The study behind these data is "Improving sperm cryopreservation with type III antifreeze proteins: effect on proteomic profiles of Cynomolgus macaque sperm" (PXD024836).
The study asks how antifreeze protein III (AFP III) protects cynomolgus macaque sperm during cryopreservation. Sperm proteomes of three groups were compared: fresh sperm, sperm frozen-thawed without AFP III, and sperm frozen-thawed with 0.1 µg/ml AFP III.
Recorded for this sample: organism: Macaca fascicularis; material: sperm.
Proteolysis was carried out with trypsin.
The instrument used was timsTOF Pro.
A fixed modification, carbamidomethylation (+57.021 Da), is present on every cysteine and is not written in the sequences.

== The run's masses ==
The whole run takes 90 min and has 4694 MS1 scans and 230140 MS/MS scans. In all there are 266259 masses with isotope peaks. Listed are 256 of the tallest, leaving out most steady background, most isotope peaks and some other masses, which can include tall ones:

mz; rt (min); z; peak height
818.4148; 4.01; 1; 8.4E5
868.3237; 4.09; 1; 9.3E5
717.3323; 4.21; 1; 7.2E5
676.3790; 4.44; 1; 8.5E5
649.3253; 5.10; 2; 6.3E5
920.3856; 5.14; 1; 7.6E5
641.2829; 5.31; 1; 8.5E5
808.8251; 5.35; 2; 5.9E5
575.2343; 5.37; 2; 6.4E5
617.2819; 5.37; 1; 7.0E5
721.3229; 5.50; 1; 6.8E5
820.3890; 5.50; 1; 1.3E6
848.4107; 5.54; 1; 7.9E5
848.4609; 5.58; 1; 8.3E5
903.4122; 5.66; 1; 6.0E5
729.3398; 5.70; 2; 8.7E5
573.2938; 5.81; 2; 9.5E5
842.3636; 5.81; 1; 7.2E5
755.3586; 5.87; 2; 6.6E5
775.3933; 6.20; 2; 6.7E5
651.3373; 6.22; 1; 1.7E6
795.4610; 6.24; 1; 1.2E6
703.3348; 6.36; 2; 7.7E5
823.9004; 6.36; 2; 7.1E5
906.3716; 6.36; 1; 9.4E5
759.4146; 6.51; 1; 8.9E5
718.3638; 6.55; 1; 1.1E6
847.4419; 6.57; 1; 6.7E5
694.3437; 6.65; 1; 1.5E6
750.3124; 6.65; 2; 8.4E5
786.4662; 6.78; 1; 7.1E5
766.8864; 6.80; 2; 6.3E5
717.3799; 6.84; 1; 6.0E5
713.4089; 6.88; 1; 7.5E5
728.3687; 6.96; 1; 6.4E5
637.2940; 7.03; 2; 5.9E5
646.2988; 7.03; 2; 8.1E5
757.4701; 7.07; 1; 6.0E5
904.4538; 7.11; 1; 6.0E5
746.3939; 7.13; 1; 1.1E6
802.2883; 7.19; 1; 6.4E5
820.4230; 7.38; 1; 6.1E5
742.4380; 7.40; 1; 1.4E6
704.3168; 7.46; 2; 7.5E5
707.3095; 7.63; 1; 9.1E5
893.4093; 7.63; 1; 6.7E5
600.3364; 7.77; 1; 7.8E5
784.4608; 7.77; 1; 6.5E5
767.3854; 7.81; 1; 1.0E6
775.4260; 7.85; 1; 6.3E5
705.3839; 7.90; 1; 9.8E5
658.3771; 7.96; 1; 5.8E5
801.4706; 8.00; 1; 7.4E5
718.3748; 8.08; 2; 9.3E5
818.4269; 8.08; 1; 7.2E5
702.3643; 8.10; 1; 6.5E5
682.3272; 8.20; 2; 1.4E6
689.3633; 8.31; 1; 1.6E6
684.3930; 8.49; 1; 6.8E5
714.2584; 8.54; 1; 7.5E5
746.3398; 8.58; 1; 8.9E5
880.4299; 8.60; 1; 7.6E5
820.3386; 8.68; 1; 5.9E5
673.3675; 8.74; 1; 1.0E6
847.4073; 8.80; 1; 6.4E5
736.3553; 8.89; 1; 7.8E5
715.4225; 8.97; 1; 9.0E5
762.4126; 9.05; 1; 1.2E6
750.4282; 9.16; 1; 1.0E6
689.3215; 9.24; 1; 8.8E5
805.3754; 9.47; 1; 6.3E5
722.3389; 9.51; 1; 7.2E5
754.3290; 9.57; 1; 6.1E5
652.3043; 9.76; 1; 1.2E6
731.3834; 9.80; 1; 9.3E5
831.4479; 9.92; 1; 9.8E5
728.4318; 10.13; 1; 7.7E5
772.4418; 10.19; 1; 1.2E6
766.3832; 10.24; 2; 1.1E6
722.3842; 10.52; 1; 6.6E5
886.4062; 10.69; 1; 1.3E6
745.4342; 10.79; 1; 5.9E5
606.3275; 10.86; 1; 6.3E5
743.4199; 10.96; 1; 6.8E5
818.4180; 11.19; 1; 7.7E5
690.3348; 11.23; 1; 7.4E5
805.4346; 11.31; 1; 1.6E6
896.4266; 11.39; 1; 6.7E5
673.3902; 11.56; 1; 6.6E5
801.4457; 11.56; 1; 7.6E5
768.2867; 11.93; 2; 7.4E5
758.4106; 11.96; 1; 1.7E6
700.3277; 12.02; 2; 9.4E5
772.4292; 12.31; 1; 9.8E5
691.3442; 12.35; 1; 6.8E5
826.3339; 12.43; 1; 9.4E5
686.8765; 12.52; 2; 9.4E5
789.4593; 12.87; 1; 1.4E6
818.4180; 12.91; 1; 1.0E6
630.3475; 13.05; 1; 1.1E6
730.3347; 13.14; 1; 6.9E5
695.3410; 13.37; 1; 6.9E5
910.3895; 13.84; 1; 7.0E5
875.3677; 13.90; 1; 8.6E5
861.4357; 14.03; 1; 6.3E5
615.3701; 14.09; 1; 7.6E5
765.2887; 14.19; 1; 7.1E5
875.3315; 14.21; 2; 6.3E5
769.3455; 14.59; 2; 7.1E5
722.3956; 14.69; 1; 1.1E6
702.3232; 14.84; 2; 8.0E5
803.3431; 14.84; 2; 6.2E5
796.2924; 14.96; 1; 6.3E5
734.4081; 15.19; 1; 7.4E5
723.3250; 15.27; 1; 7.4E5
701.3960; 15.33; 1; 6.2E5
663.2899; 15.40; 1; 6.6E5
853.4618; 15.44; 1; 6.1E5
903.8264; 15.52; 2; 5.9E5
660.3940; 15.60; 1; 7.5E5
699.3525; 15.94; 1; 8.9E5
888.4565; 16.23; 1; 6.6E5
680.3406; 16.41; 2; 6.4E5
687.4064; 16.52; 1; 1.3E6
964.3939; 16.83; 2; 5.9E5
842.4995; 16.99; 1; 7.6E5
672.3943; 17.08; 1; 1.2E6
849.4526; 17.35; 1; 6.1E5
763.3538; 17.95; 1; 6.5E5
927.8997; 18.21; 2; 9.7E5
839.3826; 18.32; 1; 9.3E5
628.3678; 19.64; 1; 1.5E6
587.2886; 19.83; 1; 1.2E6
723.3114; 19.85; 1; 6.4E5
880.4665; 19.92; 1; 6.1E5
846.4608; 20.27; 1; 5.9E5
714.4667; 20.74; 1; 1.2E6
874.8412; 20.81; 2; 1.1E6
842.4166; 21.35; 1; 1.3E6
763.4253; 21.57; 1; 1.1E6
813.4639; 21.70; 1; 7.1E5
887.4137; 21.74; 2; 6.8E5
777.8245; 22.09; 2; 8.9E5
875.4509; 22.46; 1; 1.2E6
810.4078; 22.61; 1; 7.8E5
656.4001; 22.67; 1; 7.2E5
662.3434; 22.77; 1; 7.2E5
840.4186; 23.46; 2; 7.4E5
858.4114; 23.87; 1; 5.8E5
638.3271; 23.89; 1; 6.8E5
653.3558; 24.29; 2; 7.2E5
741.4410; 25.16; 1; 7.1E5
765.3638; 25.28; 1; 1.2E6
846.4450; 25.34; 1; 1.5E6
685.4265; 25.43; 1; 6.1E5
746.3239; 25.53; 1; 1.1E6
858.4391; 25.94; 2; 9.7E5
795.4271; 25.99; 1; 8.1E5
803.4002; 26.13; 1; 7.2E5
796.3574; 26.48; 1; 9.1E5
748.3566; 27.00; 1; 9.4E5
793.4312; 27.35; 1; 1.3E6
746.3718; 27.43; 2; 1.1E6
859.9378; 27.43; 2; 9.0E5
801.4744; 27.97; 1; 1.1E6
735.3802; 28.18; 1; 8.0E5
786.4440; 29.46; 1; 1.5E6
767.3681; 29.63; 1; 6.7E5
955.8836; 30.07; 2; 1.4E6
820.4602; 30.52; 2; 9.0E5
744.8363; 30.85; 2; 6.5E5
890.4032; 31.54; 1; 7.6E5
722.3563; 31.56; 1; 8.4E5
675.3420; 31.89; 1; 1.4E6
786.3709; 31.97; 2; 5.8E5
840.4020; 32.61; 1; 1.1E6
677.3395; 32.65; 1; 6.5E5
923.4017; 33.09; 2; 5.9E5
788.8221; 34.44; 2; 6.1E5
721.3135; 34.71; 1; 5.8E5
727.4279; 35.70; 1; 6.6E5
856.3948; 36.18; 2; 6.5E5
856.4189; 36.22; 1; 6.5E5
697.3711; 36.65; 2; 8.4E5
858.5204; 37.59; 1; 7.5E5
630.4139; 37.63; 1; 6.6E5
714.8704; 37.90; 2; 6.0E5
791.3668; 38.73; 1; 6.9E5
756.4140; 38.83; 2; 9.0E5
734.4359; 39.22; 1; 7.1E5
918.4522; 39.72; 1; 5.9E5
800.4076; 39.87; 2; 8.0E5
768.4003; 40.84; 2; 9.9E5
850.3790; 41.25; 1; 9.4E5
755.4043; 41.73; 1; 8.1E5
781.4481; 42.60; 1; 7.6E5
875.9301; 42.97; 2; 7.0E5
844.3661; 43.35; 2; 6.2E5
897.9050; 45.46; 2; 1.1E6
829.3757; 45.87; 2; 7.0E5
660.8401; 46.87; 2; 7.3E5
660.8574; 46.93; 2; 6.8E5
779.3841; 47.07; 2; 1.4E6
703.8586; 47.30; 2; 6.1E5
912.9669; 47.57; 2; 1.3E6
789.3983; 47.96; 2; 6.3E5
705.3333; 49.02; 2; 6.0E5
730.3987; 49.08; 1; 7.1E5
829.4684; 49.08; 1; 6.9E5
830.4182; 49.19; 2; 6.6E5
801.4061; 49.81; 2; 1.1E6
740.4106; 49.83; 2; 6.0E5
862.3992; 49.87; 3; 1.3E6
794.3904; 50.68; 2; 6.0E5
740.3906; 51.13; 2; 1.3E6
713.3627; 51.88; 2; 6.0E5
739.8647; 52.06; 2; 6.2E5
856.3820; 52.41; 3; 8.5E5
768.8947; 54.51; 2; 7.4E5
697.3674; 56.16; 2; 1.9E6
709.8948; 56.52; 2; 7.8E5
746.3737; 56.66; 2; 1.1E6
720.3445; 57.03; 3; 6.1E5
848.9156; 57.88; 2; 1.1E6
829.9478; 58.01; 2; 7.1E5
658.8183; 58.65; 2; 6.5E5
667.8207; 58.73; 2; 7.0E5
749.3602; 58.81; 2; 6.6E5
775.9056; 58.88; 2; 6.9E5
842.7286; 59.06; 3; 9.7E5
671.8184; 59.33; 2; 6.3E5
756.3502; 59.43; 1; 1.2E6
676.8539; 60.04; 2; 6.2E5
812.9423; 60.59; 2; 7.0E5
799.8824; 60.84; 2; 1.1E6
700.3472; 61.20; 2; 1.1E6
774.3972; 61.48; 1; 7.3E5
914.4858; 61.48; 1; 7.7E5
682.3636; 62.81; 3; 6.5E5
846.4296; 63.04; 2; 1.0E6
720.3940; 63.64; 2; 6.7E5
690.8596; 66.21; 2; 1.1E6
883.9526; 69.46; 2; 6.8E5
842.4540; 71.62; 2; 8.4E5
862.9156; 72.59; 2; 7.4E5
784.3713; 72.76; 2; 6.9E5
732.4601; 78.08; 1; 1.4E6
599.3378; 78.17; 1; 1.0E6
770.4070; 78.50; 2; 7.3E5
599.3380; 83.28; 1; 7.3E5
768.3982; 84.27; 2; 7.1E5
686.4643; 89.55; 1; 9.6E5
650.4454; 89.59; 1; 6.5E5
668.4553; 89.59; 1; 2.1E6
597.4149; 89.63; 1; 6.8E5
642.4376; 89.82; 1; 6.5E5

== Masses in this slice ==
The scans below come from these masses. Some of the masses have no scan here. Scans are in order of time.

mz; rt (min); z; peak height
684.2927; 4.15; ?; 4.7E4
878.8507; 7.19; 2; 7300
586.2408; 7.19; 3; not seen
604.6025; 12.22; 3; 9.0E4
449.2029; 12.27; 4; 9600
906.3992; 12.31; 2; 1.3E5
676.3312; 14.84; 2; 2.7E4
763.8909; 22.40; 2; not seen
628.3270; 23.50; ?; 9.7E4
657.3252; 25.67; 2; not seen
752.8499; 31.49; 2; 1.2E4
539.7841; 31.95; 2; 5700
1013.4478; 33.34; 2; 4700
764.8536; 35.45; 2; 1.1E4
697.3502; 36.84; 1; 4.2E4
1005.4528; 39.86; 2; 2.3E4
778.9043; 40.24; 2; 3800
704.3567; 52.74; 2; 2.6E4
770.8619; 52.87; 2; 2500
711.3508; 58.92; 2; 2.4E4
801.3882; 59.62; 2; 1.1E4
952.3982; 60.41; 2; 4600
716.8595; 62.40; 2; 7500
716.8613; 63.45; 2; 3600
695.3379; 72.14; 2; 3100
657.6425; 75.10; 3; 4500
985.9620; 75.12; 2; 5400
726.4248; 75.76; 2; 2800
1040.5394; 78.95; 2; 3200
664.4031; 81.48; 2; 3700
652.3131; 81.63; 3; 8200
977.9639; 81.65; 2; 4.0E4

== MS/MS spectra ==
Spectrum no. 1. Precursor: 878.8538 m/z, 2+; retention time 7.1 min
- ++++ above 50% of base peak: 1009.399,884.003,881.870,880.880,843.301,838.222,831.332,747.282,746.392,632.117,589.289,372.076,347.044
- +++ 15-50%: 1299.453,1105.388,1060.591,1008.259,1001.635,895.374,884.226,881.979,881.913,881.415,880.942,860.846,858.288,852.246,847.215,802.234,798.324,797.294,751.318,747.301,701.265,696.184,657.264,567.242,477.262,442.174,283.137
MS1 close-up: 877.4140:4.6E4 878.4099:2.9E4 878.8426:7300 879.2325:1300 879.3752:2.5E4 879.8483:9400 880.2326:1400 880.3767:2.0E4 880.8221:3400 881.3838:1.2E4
Fragment assignments: b4 (442.174) | b9 (1009.399) | b14-NH3^2 (797.294)
Peptide: PPSCHSDIDCPQTDK
Estimated probability: 40%

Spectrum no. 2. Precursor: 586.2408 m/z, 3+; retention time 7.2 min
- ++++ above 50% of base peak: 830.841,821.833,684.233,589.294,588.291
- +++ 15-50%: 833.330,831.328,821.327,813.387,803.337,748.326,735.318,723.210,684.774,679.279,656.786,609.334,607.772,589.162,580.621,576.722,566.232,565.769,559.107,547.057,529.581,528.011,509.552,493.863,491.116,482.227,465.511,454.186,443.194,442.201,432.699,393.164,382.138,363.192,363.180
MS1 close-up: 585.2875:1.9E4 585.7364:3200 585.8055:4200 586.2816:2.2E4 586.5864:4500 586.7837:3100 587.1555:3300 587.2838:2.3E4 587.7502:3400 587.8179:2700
Fragment assignments: y3 (363.192) | y5 (588.291) | y6 (748.326) | y14-H2O^2 (821.327) | y14-NH3^2 (821.833) | b7-H2O^2 (382.138)
Peptide: PPSCHSDIDCPQTDK
Estimated probability: 55%

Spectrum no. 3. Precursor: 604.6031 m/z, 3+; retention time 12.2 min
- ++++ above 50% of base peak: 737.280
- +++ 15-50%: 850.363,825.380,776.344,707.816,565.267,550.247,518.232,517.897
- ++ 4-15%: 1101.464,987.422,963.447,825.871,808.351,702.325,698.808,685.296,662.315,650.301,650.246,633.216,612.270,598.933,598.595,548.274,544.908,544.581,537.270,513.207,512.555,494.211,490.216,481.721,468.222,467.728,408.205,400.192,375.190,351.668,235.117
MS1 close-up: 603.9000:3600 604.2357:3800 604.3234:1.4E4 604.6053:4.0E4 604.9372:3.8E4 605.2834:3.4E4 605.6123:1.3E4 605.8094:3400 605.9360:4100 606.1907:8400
Fragment assignments: y3 (375.190) | y4 (490.216) | y5 (650.246) | y6 (737.280) | y7 (850.363) | y8 (987.422) | y8^2 (494.211) | y9 (1101.464) | y11^2 (650.301) | y12^2 (707.816) | y13^2 (776.344) | y13^3 (517.897) | y14^3 (550.247) | b4 (513.207) | b5 (612.270) | b7 (825.380) | b8^2 (481.721) | y5-NH3 (633.216) | y12-H2O^2 (698.808) | b7-NH3 (808.351) | p-H2O^3 (598.595) | p-NH3^3 (598.933) | int(PH) (235.117) | int(PHDVV) (548.274) | int(PHDVVN) (662.315) | y13^3+i (518.232)
Peptide: YPHDVVNHLSCDEAR
Estimated probability: 99%

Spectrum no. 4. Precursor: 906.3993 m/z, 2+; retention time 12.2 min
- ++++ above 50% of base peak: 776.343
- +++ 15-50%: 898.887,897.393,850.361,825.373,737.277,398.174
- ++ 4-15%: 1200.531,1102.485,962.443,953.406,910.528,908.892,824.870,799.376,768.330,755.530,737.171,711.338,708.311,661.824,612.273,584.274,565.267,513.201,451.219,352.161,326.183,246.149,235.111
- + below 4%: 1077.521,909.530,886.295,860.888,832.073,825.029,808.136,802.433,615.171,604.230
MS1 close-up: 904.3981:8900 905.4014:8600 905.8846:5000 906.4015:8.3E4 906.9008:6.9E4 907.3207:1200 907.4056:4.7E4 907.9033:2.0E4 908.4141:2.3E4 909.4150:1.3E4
The same neutral mass as scan 3, in a different charge state and at about the same time. Recurring here: scan 3's b4, b5, b7, y6, y7 and y13^2.
Fragment assignments: y2 (246.149) | y6 (737.277) | y7 (850.361) | y10 (1200.531) | y13^2 (776.343) | y14^2 (824.870) | b3 (398.174) | b4 (513.201) | b5 (612.273) | b6 (711.338) | b7 (825.373) | b8 (962.443) | a5 (584.274) | p-H2O^2 (897.393)
Peptide: YPHDVVNHLSCDEAR
Estimated probability: 99%

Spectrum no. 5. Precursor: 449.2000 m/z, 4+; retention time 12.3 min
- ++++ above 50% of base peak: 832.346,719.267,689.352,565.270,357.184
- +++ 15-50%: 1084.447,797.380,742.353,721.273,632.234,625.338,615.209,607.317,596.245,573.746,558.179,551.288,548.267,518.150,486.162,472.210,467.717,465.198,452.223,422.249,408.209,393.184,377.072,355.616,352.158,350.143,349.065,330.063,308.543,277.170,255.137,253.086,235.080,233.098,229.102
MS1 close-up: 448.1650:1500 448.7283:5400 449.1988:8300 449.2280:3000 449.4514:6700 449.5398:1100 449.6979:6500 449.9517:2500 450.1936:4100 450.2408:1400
Fragment assignments: y3 (357.184) | y4 (472.210) | y5 (632.234) | y6 (719.267) | y7 (832.346) | y5-NH3 (615.209) | int(PHD) (350.143) | int(HDV) (352.158)
Peptide: YPHDVVNHLSCDE[Dehydrated]AR
Estimated probability: 30%
Also possible: YPHDVVNHLSCD[Dehydrated]EAR (prob. 5%)

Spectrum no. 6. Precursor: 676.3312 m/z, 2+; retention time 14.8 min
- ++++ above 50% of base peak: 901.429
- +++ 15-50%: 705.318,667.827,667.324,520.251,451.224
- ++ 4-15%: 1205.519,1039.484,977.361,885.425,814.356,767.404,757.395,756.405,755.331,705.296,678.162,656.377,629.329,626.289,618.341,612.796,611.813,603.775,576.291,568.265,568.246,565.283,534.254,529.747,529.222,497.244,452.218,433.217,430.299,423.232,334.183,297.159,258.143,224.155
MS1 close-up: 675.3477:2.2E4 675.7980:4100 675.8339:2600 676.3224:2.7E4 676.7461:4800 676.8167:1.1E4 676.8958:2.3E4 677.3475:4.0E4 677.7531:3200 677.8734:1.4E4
Fragment assignments: y4 (568.265) | y5 (705.318) | y7 (901.429) | y9^2 (576.291) | y10^2 (611.813) | b4 (451.224) | y2-H2O (258.143) | b4-H2O (433.217) | b6-H2O (629.329) | b9-H2O^2 (529.747) | a4 (423.232) | p-H2O^2 (667.324) | p-NH3^2 (667.827) | int(HPV) (334.183) | int(PVHYE) (626.289) | int(PVHYEE) (755.331)
Peptide: EALHPVHYEEK
Estimated probability: 99%

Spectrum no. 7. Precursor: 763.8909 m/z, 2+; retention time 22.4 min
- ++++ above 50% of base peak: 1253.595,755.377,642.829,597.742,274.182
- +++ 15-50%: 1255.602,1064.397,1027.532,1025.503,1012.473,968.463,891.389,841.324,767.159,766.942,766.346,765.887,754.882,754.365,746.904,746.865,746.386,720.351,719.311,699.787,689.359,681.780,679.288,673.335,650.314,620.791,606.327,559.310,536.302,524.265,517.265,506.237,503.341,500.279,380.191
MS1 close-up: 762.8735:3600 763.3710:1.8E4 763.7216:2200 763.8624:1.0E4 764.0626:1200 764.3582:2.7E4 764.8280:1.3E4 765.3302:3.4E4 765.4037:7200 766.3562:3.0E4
Fragment assignments: y2 (274.182) | y5 (559.310) | y9 (1027.532) | y11^2 (642.829) | b4 (500.279) | b8 (968.463) | b9 (1025.503) | b11 (1253.595) | p-H2O^2 (754.882) | p-NH3^2 (755.377)
Peptide: LETRPNQEGIDVR
Estimated probability: 65%

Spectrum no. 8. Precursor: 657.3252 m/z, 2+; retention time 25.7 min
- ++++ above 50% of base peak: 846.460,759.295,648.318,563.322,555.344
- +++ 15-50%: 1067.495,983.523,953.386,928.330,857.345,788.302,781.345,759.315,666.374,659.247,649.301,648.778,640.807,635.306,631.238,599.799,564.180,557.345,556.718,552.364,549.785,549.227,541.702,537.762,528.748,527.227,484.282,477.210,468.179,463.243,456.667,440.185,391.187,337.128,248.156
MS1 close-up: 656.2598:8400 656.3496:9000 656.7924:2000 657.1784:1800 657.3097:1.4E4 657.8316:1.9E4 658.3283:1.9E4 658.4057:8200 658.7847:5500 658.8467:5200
Fragment assignments: y2 (248.156) | y5 (555.344) | y7 (846.460) | y8 (983.523) | y10^2 (599.799) | b4 (468.179) | b5 (631.238) | b6 (759.315) | b8 (953.386) | b8^2 (477.210) | y6-NH3 (666.374) | a4 (440.185) | p-H2O^2 (648.318)
Peptide: DTNHYQPPLTK
Estimated probability: 99%

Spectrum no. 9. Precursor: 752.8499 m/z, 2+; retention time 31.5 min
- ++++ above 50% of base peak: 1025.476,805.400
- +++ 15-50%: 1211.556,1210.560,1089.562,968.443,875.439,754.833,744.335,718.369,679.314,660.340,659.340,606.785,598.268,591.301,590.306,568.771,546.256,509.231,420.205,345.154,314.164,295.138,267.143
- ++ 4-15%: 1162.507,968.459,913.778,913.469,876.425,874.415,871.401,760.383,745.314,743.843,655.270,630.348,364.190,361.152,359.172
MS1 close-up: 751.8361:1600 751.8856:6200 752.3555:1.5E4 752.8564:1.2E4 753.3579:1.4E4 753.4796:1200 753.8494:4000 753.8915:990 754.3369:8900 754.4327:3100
Fragment assignments: y4 (420.205) | y6 (590.306) | y7 (718.369) | y8 (805.400) | y9 (968.459) | y10 (1025.476) | y12 (1210.560) | y13^2 (679.314) | b2 (295.138) | a2 (267.143) | p-H2O^2 (743.843) | p-NH3^2 (744.335) | y12+i (1211.556)
Peptide: FFGQGYSQGLGTDK
Estimated probability: 99%

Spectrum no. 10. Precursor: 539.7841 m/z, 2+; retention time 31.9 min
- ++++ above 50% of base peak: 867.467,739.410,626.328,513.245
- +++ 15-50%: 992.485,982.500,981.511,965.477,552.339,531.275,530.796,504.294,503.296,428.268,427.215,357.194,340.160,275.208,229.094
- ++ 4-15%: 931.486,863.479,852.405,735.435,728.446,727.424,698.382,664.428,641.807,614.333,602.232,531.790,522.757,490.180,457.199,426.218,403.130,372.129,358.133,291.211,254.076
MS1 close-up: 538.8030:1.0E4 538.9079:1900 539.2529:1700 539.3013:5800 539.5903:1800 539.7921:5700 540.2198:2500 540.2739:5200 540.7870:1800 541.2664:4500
Fragment assignments: y3 (426.218) | y4 (513.245) | y5 (626.328) | y6 (739.410) | y7 (867.467) | y8 (981.511) | b3 (340.160) | p-NH3^2 (531.275)
Peptide: PNQLLSNHR
Estimated probability: 99%

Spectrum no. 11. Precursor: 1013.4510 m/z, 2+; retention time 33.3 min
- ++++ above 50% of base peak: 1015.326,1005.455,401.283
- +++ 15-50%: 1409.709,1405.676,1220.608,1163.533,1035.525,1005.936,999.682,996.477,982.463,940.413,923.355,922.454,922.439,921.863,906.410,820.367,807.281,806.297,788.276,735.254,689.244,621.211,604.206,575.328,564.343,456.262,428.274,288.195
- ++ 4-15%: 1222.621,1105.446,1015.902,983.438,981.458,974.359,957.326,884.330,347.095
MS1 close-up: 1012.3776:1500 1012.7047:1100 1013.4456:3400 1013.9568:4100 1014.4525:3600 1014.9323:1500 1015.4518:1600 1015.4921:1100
Fragment assignments: y3 (401.283) | y4 (564.343) | y7 (922.454) | y10 (1220.608) | b5 (621.211) | b6 (735.254) | b7 (806.297) | y16-NH3^2 (940.413) | b7-H2O (788.276) | p-CH4SO^2 (981.458)
Peptide: ESM[Oxidation]EQNAGQLDDQYIIR
Estimated probability: 90%

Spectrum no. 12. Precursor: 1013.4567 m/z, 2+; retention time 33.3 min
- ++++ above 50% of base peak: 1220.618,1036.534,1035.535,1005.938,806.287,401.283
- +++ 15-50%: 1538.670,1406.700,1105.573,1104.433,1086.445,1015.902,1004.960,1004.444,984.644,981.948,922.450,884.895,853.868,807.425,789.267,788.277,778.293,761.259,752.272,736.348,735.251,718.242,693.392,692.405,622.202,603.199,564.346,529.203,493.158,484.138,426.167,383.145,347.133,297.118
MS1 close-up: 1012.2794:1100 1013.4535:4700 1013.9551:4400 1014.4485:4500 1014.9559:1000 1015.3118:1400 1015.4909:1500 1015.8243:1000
The same precursor as scan 11 and at about the same time. Recurring here: that scan's b6, b7, y3, y4, y7 and y10.
Fragment assignments: y3 (401.283) | y4 (564.346) | y5 (692.405) | y6 (807.425) | y7 (922.450) | y8 (1035.535) | y10 (1220.618) | b4 (493.158) | b6 (735.251) | b7 (806.287) | b10 (1104.433) | b5-H2O (603.199) | b6-NH3 (718.242) | b7-H2O (788.277) | b7-NH3 (789.267) | b10-H2O (1086.445) | a7 (778.293) | p-H2O^2 (1004.444) | p-NH3^2 (1004.960) | y8+i (1036.534)
Peptide: ESM[Oxidation]EQNAGQLDDQYIIR
Estimated probability: 99%

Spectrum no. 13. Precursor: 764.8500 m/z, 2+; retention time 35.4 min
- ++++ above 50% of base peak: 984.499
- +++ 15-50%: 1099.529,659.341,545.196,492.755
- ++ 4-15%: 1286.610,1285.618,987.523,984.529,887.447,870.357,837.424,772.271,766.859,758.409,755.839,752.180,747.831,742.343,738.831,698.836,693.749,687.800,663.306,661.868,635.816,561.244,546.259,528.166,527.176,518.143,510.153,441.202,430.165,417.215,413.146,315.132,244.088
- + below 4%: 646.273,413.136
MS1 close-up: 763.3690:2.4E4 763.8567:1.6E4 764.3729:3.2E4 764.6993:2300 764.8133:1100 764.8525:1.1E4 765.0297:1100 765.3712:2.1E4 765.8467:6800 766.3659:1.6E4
Fragment assignments: y3 (417.215) | y4 (546.259) | y5 (659.341) | y6 (758.409) | y7 (887.447) | y8 (984.499) | y8^2 (492.755) | y9 (1099.529) | y10 (1285.618) | b2 (244.088) | b3 (430.165) | b4 (545.196) | b7 (870.357) | y11-NH3^2 (698.836) | b3-NH3 (413.146) | b4-H2O (527.176) | b4-NH3 (528.166) | p-H2O^2 (755.839)
Peptide: DQWDPEVIENQR
Estimated probability: 99%

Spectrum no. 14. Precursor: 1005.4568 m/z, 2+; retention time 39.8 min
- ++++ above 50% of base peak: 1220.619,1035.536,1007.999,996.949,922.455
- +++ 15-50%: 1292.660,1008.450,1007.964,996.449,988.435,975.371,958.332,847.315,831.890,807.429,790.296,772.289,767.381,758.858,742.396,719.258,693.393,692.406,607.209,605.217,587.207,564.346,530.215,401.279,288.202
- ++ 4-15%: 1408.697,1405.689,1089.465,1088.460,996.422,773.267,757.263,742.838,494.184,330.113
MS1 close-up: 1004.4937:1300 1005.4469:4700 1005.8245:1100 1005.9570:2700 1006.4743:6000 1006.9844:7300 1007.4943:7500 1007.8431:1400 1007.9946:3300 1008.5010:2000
Compared with scan 11, this peptide measures about 15.99 Da lighter. The peaks in common include that scan's y3, y4, y7 and y10. Moved by the same mass: that scan's b5 to 605.217, b6 to 719.258, b7 to 790.296.
Fragment assignments: y2 (288.202) | y3 (401.279) | y4 (564.346) | y5 (692.406) | y6 (807.429) | y7 (922.455) | y8 (1035.536) | y10 (1220.619) | y12 (1405.689) | y13^2 (767.381) | y14^2 (831.890) | b5 (605.217) | b6 (719.258) | b7 (790.296) | b8 (847.315) | b9 (975.371) | b10 (1088.460) | y13-NH3^2 (758.858) | b3-H2O (330.113) | b5-H2O (587.207) | b7-H2O (772.289) | b7-NH3 (773.267) | p-H2O^2 (996.449) | p-NH3^2 (996.949) | b10+i (1089.465)
Peptide: ESMEQNAGQLDDQYIIR
Estimated probability: 99%

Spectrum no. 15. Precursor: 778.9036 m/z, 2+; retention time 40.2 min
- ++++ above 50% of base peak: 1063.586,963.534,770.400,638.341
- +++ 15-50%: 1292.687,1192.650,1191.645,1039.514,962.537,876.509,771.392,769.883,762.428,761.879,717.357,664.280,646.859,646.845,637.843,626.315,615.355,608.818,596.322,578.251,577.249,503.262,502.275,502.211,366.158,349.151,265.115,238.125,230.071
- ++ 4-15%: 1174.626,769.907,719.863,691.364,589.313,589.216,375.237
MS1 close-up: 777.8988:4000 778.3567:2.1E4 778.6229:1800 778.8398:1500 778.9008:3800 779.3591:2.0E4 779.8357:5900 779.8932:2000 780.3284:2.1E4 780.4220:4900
Fragment assignments: y4 (502.275) | y5 (615.355) | y6 (762.428) | y8 (962.537) | y9 (1063.586) | y10 (1191.645) | y10^2 (596.322) | y11 (1292.687) | y11^2 (646.859) | b2 (265.115) | b3 (366.158) | y10-NH3 (1174.626) | y11-H2O^2 (637.843) | y11-NH3^2 (638.341) | y12-NH3^2 (719.863) | b5-H2O (577.249) | b5-NH3 (578.251) | b6-H2O (664.280) | p-H2O^2 (769.907) | p-NH3^2 (770.400) | y10+i (1192.650)
Peptide: TYTQTSIFLFHAK
Estimated probability: 99%

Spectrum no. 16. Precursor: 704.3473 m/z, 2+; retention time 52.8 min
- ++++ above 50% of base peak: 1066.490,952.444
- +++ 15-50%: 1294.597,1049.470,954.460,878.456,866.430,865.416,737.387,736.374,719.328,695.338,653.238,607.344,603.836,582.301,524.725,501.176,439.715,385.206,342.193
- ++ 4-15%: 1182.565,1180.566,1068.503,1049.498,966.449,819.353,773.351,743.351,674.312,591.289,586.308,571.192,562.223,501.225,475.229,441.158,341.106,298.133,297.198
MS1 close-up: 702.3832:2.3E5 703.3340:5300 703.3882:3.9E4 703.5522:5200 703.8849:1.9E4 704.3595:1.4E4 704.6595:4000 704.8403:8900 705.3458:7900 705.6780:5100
Fragment assignments: y5 (607.344) | y6 (736.374) | y7 (865.416) | y8 (952.444) | y9 (1066.490) | y11 (1294.597) | b3 (342.193) | y9-NH3 (1049.470) | p-H2O^2 (695.338)
Peptide: IN[Deamidated]LNSEEEALFK
Estimated probability: 90%

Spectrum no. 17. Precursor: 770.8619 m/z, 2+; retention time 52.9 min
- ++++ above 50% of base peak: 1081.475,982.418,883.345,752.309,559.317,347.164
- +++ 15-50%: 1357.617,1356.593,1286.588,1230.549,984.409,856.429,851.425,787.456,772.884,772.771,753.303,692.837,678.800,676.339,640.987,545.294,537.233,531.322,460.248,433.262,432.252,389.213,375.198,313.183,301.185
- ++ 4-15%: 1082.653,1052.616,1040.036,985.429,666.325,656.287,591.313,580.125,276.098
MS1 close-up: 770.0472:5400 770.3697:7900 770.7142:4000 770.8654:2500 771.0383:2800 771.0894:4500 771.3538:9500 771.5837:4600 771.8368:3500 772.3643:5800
Fragment assignments: y6 (752.309) | y7 (883.345) | y8 (982.418) | y9 (1081.475) | y12 (1356.593) | y12^2 (678.800) | b4 (313.183) | b5 (460.248) | b6 (559.317) | a5 (432.252) | a6 (531.322) | int(AGFV) (375.198) | int(IAGF) (389.213)
Peptide: AIAGFVVMSEEMEK
Estimated probability: 90%

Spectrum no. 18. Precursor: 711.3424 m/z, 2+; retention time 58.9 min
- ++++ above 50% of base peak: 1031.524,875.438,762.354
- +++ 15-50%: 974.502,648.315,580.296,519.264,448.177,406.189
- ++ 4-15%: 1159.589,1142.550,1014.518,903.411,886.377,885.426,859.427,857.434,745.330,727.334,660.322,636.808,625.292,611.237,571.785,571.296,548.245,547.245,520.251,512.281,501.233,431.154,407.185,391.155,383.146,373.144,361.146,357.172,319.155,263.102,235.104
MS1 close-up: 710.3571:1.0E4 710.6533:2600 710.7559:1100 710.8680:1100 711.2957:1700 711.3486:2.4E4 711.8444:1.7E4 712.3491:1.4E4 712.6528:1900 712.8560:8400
Fragment assignments: y3 (319.155) | y4 (406.189) | y6 (648.315) | y7 (762.354) | y8 (875.438) | y9 (974.502) | y10 (1031.524) | y11 (1159.589) | y11^2 (580.296) | b2 (263.102) | b3 (391.155) | b4 (448.177) | b5 (547.245) | b6 (660.322) | b8 (903.411) | y7-NH3 (745.330) | y8-H2O (857.434) | y11-H2O^2 (571.296) | y11-NH3^2 (571.785) | b3-H2O (373.144) | b4-NH3 (431.154) | b8-NH3 (886.377) | a2 (235.104) | int(LNE) (357.172)
Peptide: DFQGVLNELSGDK
Estimated probability: 99%

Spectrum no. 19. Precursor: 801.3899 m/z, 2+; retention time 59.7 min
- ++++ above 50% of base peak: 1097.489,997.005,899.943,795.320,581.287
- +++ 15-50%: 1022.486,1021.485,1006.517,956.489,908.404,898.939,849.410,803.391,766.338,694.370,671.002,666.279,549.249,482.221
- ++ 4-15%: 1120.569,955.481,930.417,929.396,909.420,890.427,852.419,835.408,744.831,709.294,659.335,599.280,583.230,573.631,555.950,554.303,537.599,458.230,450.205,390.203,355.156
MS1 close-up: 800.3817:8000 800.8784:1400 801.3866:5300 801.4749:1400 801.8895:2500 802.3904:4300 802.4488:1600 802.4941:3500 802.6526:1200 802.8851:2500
Fragment assignments: y3 (450.205) | y5 (666.279) | y6 (795.320) | y7 (908.404) | y8 (1021.485) | b4 (482.221) | b5 (581.287) | b6 (694.370) | y8+i (1022.486)
Peptide: [Gln->pyro-Glu]-QIEQVLIESEQM[Oxidation]R
Estimated probability: 99%

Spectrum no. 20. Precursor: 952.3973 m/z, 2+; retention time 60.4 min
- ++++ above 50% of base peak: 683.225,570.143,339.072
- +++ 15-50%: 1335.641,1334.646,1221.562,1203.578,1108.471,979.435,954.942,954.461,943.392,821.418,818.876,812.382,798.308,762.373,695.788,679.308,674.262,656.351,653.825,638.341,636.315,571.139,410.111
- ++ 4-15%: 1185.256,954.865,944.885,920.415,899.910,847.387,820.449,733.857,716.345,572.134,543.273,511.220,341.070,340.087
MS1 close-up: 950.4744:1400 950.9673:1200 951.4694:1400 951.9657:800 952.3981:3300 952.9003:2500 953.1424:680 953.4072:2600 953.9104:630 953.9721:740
Fragment assignments: y2 (339.072) | y3 (410.111) | y4 (570.143) | y5 (683.225) | b5 (543.273) | b6 (656.351) | b9 (1108.471) | b10 (1221.562) | b11 (1334.646) | b6-H2O (638.341) | b10-H2O (1203.578) | p-H2O^2 (943.392)
Peptide: EKLDGLYECILCACC
Estimated probability: 90%

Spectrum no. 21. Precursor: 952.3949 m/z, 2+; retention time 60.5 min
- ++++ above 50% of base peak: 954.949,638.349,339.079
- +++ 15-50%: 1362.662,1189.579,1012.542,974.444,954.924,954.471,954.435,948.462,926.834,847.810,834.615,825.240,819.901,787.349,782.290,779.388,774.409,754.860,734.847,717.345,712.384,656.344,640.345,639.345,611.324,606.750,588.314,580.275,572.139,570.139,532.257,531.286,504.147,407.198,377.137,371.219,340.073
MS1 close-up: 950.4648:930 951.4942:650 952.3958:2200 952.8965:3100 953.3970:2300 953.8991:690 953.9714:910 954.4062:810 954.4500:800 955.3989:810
Fragment assignments: y2 (339.079) | y4 (570.139) | b8 (948.462) | b6-H2O (638.349) | b6-NH3 (639.345)
Peptide: EKLDGLYECILCACC
Estimated probability: 60%

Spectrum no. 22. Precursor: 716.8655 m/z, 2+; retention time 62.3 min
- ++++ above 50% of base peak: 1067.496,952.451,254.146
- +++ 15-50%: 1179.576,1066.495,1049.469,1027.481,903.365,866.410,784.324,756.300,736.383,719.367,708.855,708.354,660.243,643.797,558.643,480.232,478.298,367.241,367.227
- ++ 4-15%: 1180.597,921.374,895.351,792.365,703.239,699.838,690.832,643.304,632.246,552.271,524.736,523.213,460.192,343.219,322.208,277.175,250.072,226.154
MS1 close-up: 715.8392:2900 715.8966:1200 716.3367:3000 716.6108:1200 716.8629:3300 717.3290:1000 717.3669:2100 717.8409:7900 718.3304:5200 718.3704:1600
Fragment assignments: y4 (478.298) | y6 (736.383) | y8 (952.451) | y9 (1066.495) | y10 (1179.576) | b2 (254.146) | b3 (367.227) | y9-NH3 (1049.469) | a2 (226.154) | p-NH3^2 (708.354) | p-NH3^2+i (708.855) | y9+i (1067.496)
Peptide: [Delta:H(2)C(2)]-INLNSEEEALFK
Estimated probability: 35%

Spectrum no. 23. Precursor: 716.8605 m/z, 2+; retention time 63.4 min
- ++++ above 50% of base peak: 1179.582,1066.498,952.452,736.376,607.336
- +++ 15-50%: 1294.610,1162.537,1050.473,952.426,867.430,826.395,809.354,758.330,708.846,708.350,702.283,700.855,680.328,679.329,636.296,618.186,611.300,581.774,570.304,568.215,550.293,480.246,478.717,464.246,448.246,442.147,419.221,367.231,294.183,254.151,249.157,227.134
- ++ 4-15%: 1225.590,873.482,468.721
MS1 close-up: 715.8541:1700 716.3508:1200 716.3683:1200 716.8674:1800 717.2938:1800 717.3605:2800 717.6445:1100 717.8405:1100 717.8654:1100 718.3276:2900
Against scan 16, this peptide measures about 25.03 Da heavier. Recurring here: scan 16's y5, y6, y8 and y9.
Fragment assignments: y2 (294.183) | y5 (607.336) | y6 (736.376) | y8 (952.452) | y9 (1066.498) | y10 (1179.582) | b2 (254.151) | b3 (367.231) | b7 (826.395) | y10-NH3 (1162.537) | y10-NH3^2 (581.774) | b4-NH3 (464.246) | b5-H2O (550.293) | b6-H2O (679.329) | b6-NH3 (680.328) | b7-NH3 (809.354) | p-NH3^2 (708.350) | p-NH3^2+i (708.846)
Peptide: [Delta:H(2)C(2)]-INLNSEEEALFK
Estimated probability: 75%

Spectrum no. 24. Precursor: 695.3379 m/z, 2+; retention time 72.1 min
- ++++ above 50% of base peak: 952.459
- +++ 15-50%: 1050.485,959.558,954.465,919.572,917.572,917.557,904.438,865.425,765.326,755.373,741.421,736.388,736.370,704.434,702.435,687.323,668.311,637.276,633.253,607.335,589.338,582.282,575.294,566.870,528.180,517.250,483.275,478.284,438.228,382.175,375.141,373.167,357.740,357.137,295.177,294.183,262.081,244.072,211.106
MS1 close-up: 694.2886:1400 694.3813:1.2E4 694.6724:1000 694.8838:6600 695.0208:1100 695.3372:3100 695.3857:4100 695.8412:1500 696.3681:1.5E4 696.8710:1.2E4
Relative to scan 16, the neutral mass is about 18.02 Da lighter. Recurring here: that scan's y5, y6, y7 and y8.
Fragment assignments: y2 (294.183) | y5 (607.335) | y6 (736.388) | y7 (865.425) | y8 (952.459) | b2 (211.106) | b4 (438.228) | y5-H2O (589.338) | b6-NH3 (637.276) | b7-H2O (765.326)
Peptide: IN[Ammonia-loss]LNSEEEALFK
Estimated probability: 60%
Also possible: INLN[Ammonia-loss]SEEEALFK (prob. 15%)

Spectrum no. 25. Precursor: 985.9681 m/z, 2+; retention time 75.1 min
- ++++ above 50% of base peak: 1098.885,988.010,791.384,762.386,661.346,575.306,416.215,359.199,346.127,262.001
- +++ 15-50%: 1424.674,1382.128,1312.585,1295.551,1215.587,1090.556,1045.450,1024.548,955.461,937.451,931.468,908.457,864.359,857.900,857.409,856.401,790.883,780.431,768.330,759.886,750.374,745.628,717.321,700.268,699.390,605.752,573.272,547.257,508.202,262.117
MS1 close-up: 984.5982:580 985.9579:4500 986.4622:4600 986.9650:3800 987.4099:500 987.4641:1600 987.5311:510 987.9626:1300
Fragment assignments: y3 (359.199) | y4 (416.215) | y5 (547.257) | y8 (908.457) | y14^2 (790.883) | b2 (262.117) | b12 (1424.674) | y10-H2O (1090.556) | b9-H2O (1045.450)
Peptide: FNEPLDM[Oxidation]SLFTLMGSPR
Estimated probability: 90%

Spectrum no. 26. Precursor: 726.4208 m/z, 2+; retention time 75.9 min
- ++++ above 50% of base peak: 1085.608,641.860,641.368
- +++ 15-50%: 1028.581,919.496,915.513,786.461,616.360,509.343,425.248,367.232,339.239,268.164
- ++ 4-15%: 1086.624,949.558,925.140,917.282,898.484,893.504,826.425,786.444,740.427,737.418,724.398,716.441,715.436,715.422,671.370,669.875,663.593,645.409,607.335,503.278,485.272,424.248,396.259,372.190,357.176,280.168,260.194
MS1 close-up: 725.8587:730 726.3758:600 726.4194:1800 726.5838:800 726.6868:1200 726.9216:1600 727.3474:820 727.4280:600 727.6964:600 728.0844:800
Fragment assignments: y2 (260.194) | y4 (503.278) | y5 (616.360) | y6 (715.436) | y7 (786.461) | y8 (915.513) | y9 (1028.581) | y10 (1085.608) | y12^2 (641.368) | y13^2 (669.875) | b3 (268.164) | b4 (367.232) | b5 (424.248) | b8 (737.418) | b10 (949.558) | y4-H2O (485.272) | y8-NH3 (898.484) | a4 (339.239) | a5 (396.259) | int(LDQ) (357.176)
Peptide: LGPVGIEAVLDQLK
Estimated probability: 99%

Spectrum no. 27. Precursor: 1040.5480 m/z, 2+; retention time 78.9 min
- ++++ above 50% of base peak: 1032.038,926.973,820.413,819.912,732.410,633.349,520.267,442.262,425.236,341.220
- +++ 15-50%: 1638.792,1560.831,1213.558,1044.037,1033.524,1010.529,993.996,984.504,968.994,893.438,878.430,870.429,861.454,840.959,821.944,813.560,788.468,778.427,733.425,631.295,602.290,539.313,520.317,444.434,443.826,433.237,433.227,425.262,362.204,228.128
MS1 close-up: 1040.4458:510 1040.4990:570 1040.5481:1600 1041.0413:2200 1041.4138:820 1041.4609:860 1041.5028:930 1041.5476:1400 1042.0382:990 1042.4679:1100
Fragment assignments: y4 (362.204) | y5 (433.237) | y6 (520.267) | y7 (633.349) | y8 (732.410) | y9 (861.454) | y15 (1638.792) | y15^2 (819.912) | y16^2 (870.429) | y17^2 (926.973) | b2 (228.128) | b3 (341.220) | b4 (442.262) | b5 (539.313) | b13 (1560.831) | b4-NH3 (425.236) | p-NH3^2 (1032.038) | y15^2+i (820.413)
Peptide: LNLTPYLEQFEVISAGASK
Estimated probability: 99%

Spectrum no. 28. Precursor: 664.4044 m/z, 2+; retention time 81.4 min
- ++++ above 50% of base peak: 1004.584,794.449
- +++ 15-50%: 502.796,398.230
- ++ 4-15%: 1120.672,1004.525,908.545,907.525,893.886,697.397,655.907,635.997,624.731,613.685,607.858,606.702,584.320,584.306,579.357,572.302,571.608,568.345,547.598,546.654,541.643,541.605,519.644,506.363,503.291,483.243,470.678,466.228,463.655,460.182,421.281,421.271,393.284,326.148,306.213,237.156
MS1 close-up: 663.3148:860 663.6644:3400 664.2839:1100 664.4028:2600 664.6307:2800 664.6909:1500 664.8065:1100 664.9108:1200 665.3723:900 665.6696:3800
Fragment assignments: y4 (584.320) | y5 (697.397) | y6 (794.449) | y7 (907.525) | y8 (1004.584) | y8^2 (502.796) | y10^2 (607.858) | b4 (421.281) | b3-H2O (306.213) | a4 (393.284) | p-NH3^2 (655.907) | int(PLPLF) (568.345)
Peptide: LPLPLPLFVYR
Estimated probability: 99%

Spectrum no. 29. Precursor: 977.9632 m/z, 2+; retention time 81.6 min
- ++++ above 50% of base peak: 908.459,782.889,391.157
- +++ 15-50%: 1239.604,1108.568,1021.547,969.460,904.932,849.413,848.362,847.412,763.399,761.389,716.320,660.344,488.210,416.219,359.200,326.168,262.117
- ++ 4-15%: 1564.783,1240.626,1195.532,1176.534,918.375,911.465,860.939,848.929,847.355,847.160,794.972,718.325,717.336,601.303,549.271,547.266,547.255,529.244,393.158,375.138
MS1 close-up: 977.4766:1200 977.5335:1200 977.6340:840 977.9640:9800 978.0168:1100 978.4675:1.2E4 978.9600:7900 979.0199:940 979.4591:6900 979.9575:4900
Compared with scan 25, this peptide measures about 16.01 Da lighter. The peaks in common include scan 25's b2, y3, y4, y5 and y8. Shifted by that mass, divided by the ion's charge: scan 25's y14^2 to 782.889.
Fragment assignments: y3 (359.200) | y4 (416.219) | y5 (547.266) | y6 (660.344) | y7 (761.389) | y8 (908.459) | y9 (1021.547) | y10 (1108.568) | y11 (1239.604) | y14 (1564.783) | y14^2 (782.889) | y15^2 (847.412) | b2 (262.117) | b3 (391.157) | b4 (488.210) | b6 (716.320) | b7 (847.355) | y5-H2O (529.244) | b10-H2O (1176.534) | p-NH3^2 (969.460) | int(PLD) (326.168)
Peptide: FNEPLDMSLFTLMGSPR
Estimated probability: 99%

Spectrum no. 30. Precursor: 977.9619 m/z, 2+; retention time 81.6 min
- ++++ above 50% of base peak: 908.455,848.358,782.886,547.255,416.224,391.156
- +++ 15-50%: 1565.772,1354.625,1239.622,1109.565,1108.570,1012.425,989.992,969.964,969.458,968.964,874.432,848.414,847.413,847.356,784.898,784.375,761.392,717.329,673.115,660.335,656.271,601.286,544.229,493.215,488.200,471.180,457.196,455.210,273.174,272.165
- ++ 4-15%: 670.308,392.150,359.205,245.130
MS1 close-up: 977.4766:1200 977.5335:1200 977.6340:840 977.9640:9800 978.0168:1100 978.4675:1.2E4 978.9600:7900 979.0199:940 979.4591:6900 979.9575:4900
Same precursor as scan 29 and at about the same time. Recurring here: that scan's y5, y6, y7, y8, y10, y11, y14^2 and y15^2.
Fragment assignments: y2 (272.165) | y3 (359.205) | y4 (416.224) | y5 (547.255) | y6 (660.335) | y7 (761.392) | y8 (908.455) | y10 (1108.570) | y11 (1239.622) | y12 (1354.625) | y14^2 (782.886) | y15^2 (847.413) | b3 (391.156) | b4 (488.200) | b5 (601.286) | b7 (847.356) | b4-NH3 (471.180) | p-H2O^2 (968.964) | p-NH3^2 (969.458) | int(LM) (245.130) | int(EPLD) (455.210) | p-NH3^2+i (969.964) | y10+i (1109.565)
Peptide: FNEPLDMSLFTLMGSPR
Estimated probability: 99%

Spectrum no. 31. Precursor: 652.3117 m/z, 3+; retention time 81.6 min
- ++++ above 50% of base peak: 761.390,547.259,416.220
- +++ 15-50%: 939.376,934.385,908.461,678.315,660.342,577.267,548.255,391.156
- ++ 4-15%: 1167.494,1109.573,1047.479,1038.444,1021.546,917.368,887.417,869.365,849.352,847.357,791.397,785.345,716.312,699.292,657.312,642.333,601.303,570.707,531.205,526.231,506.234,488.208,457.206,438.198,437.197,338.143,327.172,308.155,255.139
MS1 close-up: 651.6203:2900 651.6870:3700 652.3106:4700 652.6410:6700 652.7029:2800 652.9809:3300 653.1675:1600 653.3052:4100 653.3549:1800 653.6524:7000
Same neutral mass as scan 29, at another charge and at about the same time. The peaks in common include scan 29's b6, b7, y4, y5, y6, y7, y8 and y9.
Fragment assignments: y4 (416.220) | y5 (547.259) | y6 (660.342) | y7 (761.390) | y8 (908.461) | y9 (1021.546) | b3 (391.156) | b4 (488.208) | b6 (716.312) | b7 (847.357) | b8 (934.385) | b9 (1047.479) | y2-NH3 (255.139) | y6-H2O (642.333) | b6-NH3 (699.292) | b8-NH3 (917.368) | int(PLDM) (457.206)
Peptide: FNEPLDMSLFTLMGSPR
Estimated probability: 99%

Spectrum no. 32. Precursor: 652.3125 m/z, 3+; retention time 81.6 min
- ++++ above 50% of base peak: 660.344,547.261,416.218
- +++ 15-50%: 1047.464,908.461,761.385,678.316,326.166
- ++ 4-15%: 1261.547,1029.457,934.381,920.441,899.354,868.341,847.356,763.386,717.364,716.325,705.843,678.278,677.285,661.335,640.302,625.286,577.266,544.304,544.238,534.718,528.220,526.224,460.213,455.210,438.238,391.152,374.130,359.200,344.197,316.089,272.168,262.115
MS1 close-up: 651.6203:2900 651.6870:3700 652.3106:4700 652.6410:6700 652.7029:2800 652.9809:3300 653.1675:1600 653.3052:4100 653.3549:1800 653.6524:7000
The same precursor as scan 31 and at about the same time. Recurring here: scan 31's b7, b8, b9, y4, y5, y6, y7 and y8.
Fragment assignments: y2 (272.168) | y3 (359.200) | y4 (416.218) | y5 (547.261) | y6 (660.344) | y7 (761.385) | y8 (908.461) | b2 (262.115) | b3 (391.152) | b6 (716.325) | b7 (847.356) | b8 (934.381) | b9 (1047.464) | b3-NH3 (374.130) | b9-H2O (1029.457) | int(PLD) (326.166) | int(EPLD) (455.210) | int(PLDMS) (544.238)
Peptide: FNEPLDMSLFTLMGSPR
Estimated probability: 99%

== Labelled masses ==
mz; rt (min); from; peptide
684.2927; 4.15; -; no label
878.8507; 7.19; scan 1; PPSCHSDIDCPQTDK (only a guess)
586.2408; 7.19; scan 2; PPSCHSDIDCPQTDK (uncertain)
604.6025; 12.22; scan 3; YPHDVVNHLSCDEAR
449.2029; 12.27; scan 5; YPHDVVNHLSCDE[Dehydrated]AR (only a guess)
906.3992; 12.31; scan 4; YPHDVVNHLSCDEAR
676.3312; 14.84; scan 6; EALHPVHYEEK
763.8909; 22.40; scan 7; LETRPNQEGIDVR (uncertain)
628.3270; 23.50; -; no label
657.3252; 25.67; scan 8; DTNHYQPPLTK
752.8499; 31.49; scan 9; FFGQGYSQGLGTDK
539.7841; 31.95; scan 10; PNQLLSNHR
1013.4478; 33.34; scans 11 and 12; ESM[Oxidation]EQNAGQLDDQYIIR
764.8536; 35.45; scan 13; DQWDPEVIENQR
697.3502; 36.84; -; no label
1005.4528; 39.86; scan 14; ESMEQNAGQLDDQYIIR
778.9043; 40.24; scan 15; TYTQTSIFLFHAK
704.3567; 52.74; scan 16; IN[Deamidated]LNSEEEALFK
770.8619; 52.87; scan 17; AIAGFVVMSEEMEK
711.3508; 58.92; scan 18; DFQGVLNELSGDK
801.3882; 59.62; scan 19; [Gln->pyro-Glu]-QIEQVLIESEQM[Oxidation]R
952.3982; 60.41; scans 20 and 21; EKLDGLYECILCACC
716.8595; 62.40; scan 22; [Delta:H(2)C(2)]-INLNSEEEALFK (only a guess)
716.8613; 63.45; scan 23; [Delta:H(2)C(2)]-INLNSEEEALFK (uncertain)
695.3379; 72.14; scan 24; IN[Ammonia-loss]LNSEEEALFK (uncertain)
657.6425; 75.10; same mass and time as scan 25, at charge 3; FNEPLDM[Oxidation]SLFTLMGSPR
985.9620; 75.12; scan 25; FNEPLDM[Oxidation]SLFTLMGSPR
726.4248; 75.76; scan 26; LGPVGIEAVLDQLK
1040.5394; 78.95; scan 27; LNLTPYLEQFEVISAGASK
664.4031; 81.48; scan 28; LPLPLPLFVYR
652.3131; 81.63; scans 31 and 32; FNEPLDMSLFTLMGSPR
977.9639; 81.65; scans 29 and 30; FNEPLDMSLFTLMGSPR